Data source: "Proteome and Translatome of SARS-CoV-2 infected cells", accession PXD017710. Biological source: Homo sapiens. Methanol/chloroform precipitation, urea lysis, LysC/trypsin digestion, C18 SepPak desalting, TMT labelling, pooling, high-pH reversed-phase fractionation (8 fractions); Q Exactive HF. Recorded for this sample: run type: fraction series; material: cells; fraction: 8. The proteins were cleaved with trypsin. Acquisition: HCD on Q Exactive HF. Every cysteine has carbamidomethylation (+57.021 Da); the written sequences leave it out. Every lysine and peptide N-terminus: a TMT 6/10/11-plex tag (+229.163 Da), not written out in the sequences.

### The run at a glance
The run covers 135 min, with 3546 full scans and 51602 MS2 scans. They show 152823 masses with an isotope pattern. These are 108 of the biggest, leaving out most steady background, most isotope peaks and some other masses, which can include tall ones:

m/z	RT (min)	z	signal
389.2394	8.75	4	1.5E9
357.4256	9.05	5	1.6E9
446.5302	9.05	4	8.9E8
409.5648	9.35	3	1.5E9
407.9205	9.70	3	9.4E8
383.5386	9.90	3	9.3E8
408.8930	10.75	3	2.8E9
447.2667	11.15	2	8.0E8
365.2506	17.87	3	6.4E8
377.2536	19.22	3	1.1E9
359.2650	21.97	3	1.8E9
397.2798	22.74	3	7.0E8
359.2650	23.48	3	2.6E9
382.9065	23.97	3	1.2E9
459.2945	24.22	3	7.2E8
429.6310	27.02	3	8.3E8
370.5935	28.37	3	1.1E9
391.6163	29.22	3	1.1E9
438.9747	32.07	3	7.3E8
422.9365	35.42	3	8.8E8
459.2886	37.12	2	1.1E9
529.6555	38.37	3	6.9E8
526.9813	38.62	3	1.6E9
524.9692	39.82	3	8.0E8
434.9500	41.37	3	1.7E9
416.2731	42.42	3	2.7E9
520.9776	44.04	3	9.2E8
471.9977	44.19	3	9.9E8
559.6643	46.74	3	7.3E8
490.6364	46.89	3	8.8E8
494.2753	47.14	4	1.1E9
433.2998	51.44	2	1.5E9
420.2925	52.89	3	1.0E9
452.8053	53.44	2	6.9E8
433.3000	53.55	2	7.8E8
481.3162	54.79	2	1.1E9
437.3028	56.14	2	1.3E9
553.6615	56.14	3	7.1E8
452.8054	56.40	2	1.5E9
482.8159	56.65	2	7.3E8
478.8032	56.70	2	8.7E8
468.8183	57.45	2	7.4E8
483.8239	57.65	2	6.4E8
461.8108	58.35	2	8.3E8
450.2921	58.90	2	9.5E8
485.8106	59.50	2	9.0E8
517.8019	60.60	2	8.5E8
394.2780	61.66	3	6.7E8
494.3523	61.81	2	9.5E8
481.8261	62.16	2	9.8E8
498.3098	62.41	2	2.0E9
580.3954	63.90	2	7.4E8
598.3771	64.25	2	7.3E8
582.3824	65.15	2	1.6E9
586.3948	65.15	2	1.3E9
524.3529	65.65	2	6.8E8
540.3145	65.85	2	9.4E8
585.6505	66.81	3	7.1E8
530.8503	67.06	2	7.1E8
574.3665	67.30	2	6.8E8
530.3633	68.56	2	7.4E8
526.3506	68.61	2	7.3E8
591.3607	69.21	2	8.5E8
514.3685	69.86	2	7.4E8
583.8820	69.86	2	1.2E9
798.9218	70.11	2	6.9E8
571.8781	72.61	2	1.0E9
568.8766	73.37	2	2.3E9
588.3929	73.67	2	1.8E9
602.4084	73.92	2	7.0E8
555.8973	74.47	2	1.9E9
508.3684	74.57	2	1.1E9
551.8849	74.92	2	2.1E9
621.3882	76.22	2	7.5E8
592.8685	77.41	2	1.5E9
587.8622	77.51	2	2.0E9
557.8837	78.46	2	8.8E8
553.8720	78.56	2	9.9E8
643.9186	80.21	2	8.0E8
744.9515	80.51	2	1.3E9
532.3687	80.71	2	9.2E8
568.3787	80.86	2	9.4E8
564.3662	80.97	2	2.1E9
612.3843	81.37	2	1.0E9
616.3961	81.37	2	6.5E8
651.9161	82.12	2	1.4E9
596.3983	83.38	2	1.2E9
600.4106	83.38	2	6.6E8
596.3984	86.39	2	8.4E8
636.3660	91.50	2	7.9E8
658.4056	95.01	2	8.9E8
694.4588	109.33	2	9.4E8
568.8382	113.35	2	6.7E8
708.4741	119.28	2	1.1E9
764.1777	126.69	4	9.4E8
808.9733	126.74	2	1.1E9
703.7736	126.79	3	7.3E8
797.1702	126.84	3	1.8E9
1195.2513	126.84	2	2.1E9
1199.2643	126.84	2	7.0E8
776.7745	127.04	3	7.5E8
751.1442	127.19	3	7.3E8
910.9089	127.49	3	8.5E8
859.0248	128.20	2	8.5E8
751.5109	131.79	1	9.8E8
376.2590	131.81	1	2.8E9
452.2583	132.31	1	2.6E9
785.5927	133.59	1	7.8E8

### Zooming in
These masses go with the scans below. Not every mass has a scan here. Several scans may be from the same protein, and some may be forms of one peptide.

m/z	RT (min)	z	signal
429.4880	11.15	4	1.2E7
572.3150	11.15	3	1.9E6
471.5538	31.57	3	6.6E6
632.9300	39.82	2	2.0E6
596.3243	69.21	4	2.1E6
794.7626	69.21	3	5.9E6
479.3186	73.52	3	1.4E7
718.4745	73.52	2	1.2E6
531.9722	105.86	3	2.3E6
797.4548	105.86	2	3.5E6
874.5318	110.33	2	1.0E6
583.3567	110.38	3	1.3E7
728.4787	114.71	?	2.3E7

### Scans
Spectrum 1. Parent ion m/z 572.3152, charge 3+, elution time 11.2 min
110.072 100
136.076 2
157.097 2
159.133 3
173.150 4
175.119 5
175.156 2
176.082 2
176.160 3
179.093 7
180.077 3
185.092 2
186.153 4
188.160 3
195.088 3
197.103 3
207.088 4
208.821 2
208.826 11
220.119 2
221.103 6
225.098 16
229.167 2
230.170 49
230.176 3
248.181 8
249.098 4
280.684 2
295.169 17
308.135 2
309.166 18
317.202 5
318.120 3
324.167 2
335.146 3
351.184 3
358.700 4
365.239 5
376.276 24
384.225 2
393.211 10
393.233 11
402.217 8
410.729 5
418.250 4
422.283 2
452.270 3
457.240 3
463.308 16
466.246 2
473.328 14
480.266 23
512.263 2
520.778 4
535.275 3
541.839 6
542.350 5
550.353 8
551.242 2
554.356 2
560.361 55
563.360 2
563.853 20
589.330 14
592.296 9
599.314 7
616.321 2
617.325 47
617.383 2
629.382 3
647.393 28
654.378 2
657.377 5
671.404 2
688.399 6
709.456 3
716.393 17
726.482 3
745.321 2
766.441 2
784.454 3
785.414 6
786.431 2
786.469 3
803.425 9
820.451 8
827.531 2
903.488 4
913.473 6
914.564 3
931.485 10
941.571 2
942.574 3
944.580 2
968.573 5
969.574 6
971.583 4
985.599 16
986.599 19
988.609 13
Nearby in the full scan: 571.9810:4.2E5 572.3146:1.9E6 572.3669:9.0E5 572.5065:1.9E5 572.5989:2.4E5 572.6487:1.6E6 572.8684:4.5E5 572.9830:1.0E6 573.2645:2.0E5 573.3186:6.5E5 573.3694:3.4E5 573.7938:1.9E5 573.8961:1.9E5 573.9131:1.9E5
What each peak is:
  110.072 H immonium
  560.361 y3+
  230.170 tag ion
  617.325 b3+
  647.393 y4+
  376.276 y1+
  480.266 b2+
  309.166 b3++
  716.393 b4+
  225.098 SH internal
  463.308 y2+
  589.330 a3+
  393.233 b1+
  931.485 b6+
  393.211 b5-H2O++
  803.425 b5+
  402.217 b5++
  599.314 b3-H2O+
  688.399 a4+
  785.414 b5-H2O+
  913.473 b6-H2O+
  542.350 y3-H2O+
  365.239 a1+
  903.488 a6+
  358.700 b4++
  207.088 SH-H2O internal
  452.270 a2+
  629.382 y4-H2O+
  197.103 SH-CO internal
  784.454 y5+
  457.240 b6-H2O++
  185.092 SP internal
  766.441 y5-H2O+
  136.076 Y immonium
  157.097 SP-CO internal
  466.246 b6++
  280.684 y3++
  324.167 SHV internal
Sequence: YSHVSQHSPSK
Estimated confidence: near certain

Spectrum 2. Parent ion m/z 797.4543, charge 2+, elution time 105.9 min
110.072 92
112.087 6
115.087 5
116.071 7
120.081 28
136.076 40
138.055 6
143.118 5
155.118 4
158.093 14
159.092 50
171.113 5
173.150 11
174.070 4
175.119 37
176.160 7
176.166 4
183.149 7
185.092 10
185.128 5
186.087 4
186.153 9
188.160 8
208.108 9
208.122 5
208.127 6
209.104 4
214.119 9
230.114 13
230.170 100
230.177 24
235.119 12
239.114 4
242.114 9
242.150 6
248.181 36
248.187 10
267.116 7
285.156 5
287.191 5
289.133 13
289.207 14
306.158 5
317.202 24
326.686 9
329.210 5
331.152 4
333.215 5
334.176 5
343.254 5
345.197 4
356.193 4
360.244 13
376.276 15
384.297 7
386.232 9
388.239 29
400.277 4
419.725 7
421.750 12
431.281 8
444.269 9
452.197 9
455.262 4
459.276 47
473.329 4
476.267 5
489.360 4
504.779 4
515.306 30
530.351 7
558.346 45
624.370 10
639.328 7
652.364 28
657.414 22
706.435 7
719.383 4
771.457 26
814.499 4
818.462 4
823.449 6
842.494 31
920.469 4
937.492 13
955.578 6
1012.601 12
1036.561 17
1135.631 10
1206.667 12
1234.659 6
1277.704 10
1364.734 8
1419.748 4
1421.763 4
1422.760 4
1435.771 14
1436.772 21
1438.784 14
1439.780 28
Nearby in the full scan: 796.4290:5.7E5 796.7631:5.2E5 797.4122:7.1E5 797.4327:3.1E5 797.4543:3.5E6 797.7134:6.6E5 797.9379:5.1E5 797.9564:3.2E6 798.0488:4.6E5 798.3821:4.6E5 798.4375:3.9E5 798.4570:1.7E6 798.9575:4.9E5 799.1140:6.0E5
What each peak is:
  230.170 tag ion
  459.276 b3+
  558.346 b4+
  136.076 Y immonium
  175.119 y1+
  842.494 b7+
  388.239 b2+
  771.457 b6+
  317.202 b1+
  657.414 b5+
  1036.561 y9+
  289.207 a1+
  158.093 y1-NH3+
  360.244 a2+
  937.492 y8+
  289.133 y2-NH3+
  1206.667 y11+
  1012.601 b9+
  1135.631 y10+
  1277.704 y12+
  452.197 y3-NH3+
  431.281 a3+
  639.328 y5+
  530.351 a4+
  955.578 b8+
  823.449 y7+
  242.150 AAV internal
  112.087 R-NH3 immonium
  285.156 VNA internal
  334.176 GLY internal
  306.158 y2+
  356.193 NAIG internal
  814.499 a7+
  920.469 y8-NH3+
Sequence: SAAVVNAIGLYMR
Estimated confidence: near certain

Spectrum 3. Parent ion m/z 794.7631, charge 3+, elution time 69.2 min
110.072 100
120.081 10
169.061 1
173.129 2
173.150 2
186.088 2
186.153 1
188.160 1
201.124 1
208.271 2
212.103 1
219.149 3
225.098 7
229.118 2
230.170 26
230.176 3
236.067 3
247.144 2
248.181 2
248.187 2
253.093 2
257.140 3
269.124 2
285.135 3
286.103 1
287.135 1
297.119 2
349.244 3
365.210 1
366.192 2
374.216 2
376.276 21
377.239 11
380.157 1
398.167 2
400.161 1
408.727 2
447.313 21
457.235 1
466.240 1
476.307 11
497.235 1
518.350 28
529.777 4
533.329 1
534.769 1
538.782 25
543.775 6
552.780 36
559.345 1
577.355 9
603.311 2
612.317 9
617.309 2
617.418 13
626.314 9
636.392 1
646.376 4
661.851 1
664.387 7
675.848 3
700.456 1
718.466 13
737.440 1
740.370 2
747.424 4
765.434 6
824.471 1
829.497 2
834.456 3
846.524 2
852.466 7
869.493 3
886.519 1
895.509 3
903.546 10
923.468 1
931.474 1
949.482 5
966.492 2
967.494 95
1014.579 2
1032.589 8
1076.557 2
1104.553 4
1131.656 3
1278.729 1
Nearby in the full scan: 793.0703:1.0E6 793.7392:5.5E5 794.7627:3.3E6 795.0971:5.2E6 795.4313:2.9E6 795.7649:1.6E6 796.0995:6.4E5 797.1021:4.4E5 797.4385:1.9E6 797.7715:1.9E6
What each peak is:
  110.072 H immonium
  967.494 b7+
  552.780 b8++
  518.350 y3+
  230.170 tag ion
  447.313 y2+
  376.276 y1+
  617.418 y4+
  718.466 y5+
  476.307 b2+
  377.239 b1+
  120.081 F immonium
  903.546 y7+
  577.355 b3+
  626.314 b9++
  1032.589 y8+
  664.387 b4+
  225.098 DH-CO internal
  852.466 b6+
  765.434 b5+
  543.775 b8-H2O++
  949.482 b7-H2O+
  1104.553 b8+
  646.376 b4-H2O+
  747.424 b5-H2O+
  349.244 a1+
  1131.656 y9+
  285.135 HF internal
  219.149 FV-CO internal
  834.456 b6-H2O+
  257.140 HF-CO internal
  675.848 b10++
  247.144 FV internal
  1014.579 y8-H2O+
  829.497 y6-NH3+
  253.093 DH internal
  846.524 y6+
  740.370 b11++
  1076.557 a8+
  186.088 GQ internal
  173.129 VT-CO internal
  617.309 b9-H2O++
  229.118 VE internal
  269.124 GQT-H2O internal
  201.124 VT internal
  559.345 b3-H2O+
  1278.729 y10+
  737.440 a5+
  287.135 GQT internal
  886.519 y7-NH3+
  824.471 a6+
  700.456 y5-H2O+
  636.392 a4+
  400.161 DHF internal
Sequence: FVTSTSDHFVEGQTVAAK
Estimated confidence: near certain

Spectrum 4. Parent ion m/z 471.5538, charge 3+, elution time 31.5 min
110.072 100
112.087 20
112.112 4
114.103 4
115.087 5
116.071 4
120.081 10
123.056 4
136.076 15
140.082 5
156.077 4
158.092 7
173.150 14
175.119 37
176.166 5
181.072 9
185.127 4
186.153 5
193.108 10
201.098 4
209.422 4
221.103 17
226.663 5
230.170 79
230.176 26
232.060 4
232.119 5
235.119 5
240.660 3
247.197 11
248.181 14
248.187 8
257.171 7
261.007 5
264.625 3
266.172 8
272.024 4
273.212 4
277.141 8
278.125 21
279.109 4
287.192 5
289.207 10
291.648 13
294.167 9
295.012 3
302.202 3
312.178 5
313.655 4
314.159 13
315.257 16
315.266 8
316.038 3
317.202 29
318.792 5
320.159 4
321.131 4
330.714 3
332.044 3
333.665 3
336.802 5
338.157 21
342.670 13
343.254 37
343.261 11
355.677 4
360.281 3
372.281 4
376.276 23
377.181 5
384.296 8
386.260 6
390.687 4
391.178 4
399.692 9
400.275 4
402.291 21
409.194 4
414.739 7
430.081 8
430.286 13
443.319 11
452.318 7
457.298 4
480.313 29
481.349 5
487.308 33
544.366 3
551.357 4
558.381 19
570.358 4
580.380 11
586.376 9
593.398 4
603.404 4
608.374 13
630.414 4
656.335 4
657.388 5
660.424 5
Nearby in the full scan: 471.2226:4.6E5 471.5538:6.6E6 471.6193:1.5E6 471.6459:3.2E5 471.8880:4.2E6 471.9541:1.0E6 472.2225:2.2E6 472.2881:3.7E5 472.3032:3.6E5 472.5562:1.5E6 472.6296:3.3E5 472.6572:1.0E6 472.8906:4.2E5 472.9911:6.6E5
What each peak is: -
Sequence: none found

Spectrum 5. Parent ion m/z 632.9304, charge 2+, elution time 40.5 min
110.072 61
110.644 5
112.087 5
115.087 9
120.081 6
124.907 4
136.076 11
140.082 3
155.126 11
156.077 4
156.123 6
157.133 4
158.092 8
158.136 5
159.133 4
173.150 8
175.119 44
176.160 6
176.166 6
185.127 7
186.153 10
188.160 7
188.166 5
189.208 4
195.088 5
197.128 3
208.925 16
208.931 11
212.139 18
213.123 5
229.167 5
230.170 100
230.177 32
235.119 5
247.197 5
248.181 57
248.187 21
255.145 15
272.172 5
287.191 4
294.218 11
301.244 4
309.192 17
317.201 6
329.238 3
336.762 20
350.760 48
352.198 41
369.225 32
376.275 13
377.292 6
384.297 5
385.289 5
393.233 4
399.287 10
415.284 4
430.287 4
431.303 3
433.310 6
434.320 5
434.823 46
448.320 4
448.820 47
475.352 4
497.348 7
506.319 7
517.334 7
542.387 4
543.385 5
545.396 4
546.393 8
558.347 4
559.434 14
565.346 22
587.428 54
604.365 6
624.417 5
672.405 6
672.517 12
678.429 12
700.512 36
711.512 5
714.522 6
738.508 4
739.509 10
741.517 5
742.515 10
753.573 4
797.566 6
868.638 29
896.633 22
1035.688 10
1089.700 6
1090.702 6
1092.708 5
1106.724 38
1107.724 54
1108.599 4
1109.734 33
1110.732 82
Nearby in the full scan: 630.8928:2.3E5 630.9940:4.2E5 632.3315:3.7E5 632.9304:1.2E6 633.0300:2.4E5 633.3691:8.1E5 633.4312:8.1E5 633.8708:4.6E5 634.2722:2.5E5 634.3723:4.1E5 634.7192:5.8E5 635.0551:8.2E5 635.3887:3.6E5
What each peak is:
  230.170 tag ion
  587.428 b1+
  448.820 b4++
  175.119 y1+
  352.198 y3-NH3+
  700.512 b2+
  369.225 y3+
  868.638 a4+
  896.633 b4+
  565.346 y5+
  255.145 y2-NH3+
  559.434 a1+
  678.429 y6+
  672.517 a2+
  158.092 y1-NH3+
  497.348 b5++
  797.566 b3+
  272.172 y2+
  112.087 R-NH3 immonium
  624.417 precursor-NH3++
Sequence: KIPVPPR
Estimated confidence: near certain

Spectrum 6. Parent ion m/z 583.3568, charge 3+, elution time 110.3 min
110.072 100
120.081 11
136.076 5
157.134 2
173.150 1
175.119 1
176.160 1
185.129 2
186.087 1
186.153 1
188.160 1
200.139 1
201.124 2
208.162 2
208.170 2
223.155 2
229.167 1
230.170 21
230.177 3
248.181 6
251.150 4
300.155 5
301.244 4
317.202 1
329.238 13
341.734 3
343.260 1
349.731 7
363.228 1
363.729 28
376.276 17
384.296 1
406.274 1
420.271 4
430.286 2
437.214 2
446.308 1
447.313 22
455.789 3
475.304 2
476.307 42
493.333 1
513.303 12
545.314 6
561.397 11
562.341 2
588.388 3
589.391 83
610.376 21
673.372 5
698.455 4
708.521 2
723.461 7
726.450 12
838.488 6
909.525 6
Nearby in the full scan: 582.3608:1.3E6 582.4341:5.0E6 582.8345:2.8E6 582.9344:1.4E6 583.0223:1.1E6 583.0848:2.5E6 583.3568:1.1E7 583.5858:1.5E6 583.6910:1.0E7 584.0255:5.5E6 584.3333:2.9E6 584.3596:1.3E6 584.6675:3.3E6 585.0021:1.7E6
What each peak is:
  110.072 H immonium
  589.391 b3+
  476.307 b2+
  363.729 b4++
  447.313 y2+
  230.170 tag ion
  610.376 y3+
  376.276 y1+
  329.238 b1+
  726.450 b4+
  513.303 b7++
  561.397 a3+
  120.081 F immonium
  723.461 y4+
  909.525 y6+
  838.488 y5+
  136.076 Y immonium
  300.155 LAD internal
  420.271 b5++
  301.244 a1+
  698.455 a4+
  251.150 LH internal
  455.789 b6++
  223.155 LH-CO internal
  185.129 LA internal
  437.214 HLAD internal
  157.134 LA-CO internal
  430.286 y2-NH3+
Sequence: VFLHLADIYAK
Estimated confidence: near certain

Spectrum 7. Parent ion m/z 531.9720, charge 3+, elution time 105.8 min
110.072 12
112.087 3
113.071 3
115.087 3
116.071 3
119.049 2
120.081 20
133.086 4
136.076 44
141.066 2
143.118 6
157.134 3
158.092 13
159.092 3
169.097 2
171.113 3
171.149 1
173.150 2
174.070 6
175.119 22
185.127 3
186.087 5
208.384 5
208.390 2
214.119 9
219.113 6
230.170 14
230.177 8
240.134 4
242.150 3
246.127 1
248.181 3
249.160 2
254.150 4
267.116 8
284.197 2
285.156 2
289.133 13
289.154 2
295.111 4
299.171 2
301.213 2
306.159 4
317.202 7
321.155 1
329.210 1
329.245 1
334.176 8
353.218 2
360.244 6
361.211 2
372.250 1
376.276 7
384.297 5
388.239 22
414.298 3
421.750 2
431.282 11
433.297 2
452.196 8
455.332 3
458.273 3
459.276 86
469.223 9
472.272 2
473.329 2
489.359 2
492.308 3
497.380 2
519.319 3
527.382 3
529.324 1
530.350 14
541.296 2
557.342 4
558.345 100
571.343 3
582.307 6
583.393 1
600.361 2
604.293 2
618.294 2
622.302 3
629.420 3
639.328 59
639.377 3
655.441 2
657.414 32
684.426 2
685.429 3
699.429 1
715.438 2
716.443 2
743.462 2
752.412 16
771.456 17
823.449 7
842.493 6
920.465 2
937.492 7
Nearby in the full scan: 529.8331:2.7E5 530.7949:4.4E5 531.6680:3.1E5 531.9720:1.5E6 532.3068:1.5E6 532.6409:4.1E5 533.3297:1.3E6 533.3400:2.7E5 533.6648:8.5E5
Same neutral mass as scan 2, in a different charge state and at about the same time. Shared peaks include that scan's b5+, b6+, b7+, y1+, y2+, y5+, y7+ and y8+.
What each peak is:
  558.345 b4+
  459.276 b3+
  639.328 y5+
  136.076 Y immonium
  657.414 b5+
  175.119 y1+
  388.239 b2+
  771.456 b6+
  752.412 y6+
  530.350 a4+
  230.170 tag ion
  158.092 y1-NH3+
  289.133 y2-NH3+
  431.282 a3+
  469.223 y3+
  214.119 VN internal
  452.196 y3-NH3+
  267.116 YM-CO internal
  334.176 GLY internal
  937.492 y8+
  823.449 y7+
  317.202 b1+
  842.493 b7+
  582.307 y4+
  143.118 AV-CO internal
  360.244 a2+
  186.087 NA internal
  295.111 YM internal
  306.159 y2+
  157.134 AI-CO internal
  622.302 y5-NH3+
  171.113 AV internal
  185.127 AI internal
  629.420 a5+
  112.087 R-NH3 immonium
  242.150 AAV internal
  920.465 y8-NH3+
  284.197 IGL internal
  285.156 VNA internal
  299.171 NAI internal
  743.462 a6+
Sequence: SAAVVNAIGLYMR
Estimated confidence: near certain

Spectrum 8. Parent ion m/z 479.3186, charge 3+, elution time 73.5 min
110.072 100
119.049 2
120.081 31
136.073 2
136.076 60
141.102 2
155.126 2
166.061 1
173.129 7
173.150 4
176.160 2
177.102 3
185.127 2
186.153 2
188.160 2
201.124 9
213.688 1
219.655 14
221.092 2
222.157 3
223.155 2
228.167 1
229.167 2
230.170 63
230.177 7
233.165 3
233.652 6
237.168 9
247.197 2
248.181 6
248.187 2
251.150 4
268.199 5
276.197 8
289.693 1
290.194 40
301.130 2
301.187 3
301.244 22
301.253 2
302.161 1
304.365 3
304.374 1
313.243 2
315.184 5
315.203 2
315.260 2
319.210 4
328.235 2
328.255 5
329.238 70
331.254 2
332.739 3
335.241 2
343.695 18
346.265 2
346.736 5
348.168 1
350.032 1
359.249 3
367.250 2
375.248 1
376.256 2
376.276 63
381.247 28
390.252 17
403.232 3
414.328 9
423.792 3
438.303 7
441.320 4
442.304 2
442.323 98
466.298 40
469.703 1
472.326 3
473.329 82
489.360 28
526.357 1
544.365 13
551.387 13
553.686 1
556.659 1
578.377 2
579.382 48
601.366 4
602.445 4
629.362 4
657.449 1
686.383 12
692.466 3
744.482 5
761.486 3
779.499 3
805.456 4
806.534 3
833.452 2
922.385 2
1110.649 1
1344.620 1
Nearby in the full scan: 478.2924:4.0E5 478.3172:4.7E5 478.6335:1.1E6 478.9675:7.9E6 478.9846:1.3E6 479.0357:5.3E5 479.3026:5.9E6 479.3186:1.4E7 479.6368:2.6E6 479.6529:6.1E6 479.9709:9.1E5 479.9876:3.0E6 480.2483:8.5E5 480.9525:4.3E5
What each peak is:
  110.072 H immonium
  442.323 b2+
  473.329 y2+
  329.238 b1+
  230.170 tag ion
  376.276 y1+
  579.382 b3+
  290.194 b3++
  381.247 b5-H2O++
  301.244 a1+
  390.252 b5++
  551.387 a3+
  544.365 y3+
  237.168 y2++
  201.124 LS internal
  414.328 a2+
  173.129 LS-CO internal
  346.736 b4++
  744.482 y5+
  251.150 IH internal
  761.486 b5-H2O+
  692.466 b4+
  359.249 y1-NH3+
  779.499 b5+
  185.127 LA internal
  223.155 IH-CO internal
  657.449 y4+
  526.357 y3-H2O+
Sequence: VIHLSLAPK
Estimated confidence: near certain
Likely also present: VHYGFILK [z=3] - b2+ 466.298, y2+ 489.360, y3+ 602.445, b3+ 629.362, b4+ 686.383, y5+ 806.534, b5+ 833.452

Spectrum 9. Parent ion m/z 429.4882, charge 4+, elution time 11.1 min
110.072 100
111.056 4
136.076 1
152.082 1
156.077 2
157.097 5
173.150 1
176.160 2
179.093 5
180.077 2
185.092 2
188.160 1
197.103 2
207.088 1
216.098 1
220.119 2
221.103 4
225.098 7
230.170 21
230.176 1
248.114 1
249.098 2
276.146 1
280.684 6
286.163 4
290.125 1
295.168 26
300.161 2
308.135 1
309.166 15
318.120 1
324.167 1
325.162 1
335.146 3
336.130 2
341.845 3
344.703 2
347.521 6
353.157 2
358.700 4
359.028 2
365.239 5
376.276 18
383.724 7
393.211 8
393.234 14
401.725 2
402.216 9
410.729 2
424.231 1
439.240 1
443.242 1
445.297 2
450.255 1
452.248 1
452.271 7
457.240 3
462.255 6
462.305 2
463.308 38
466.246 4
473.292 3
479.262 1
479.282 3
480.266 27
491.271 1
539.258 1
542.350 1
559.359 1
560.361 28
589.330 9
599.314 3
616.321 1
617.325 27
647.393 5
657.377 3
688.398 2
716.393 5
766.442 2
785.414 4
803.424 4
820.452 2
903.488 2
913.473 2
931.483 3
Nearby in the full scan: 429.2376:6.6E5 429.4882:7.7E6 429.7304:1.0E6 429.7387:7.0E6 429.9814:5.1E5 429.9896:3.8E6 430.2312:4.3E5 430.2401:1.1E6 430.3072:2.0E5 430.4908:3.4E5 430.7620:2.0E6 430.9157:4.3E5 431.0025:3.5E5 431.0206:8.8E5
The same neutral mass as scan 1, in a different charge state and at about the same time. Recurring here: that scan's b5++, b6+, b6++, y1+, y2+, y3+, y3++ and y4+.
What each peak is:
  110.072 H immonium
  463.308 y2+
  560.361 y3+
  617.325 b3+
  480.266 b2+
  230.170 tag ion
  376.276 y1+
  309.166 b3++
  393.234 b1+
  589.330 a3+
  402.216 b5++
  393.211 b5-H2O++
  225.098 SH internal
  452.271 a2+
  383.724 y5-H2O++
  280.684 y3++
  462.255 b2-H2O+
  647.393 y4+
  716.393 b4+
  157.097 SP-CO internal
  365.239 a1+
  358.700 b4++
  466.246 b6++
  803.424 b5+
  785.414 b5-H2O+
  931.483 b6+
  457.240 b6-H2O++
  599.314 b3-H2O+
  335.146 SQH-H2O internal
  185.092 SP internal
  688.398 a4+
  300.161 b3-H2O++
  353.157 SQH internal
  445.297 y2-H2O+
  197.103 SH-CO internal
  913.473 b6-H2O+
  903.488 a6+
  766.442 y5-H2O+
  207.088 SH-H2O internal
  136.076 Y immonium
  216.098 SQ internal
  542.350 y3-H2O+
  491.271 y7-H2O++
  324.167 SHV internal
Sequence: YSHVSQHSPSK
Estimated confidence: near certain

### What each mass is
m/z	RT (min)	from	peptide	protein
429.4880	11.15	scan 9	YSHVSQHSPSK	PDCD11
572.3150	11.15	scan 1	YSHVSQHSPSK	PDCD11
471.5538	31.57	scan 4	unlabelled	-
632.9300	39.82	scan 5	KIPVPPR	EIF2S3B (or a close relative)
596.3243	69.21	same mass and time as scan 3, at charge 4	FVTSTSDHFVEGQTVAAK	PDCD11
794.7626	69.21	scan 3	FVTSTSDHFVEGQTVAAK	PDCD11
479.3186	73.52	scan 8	VIHLSLAPK	PDCD11
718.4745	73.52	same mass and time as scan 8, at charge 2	VIHLSLAPK	PDCD11
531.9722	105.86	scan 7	SAAVVNAIGLYMR	ARHGEF1
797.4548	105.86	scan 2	SAAVVNAIGLYMR	ARHGEF1
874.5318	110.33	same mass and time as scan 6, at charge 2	VFLHLADIYAK	PDCD11
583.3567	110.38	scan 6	VFLHLADIYAK	PDCD11
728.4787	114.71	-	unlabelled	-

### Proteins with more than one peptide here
- Scans 1, 3, 6, 8 and 9: 4 peptides of Protein RRP5 homolog (PDCD11, Q14690). These scans cover residues 765-782, 1353-1363, 1693-1703 and 1821-1829 of its 1871 residues.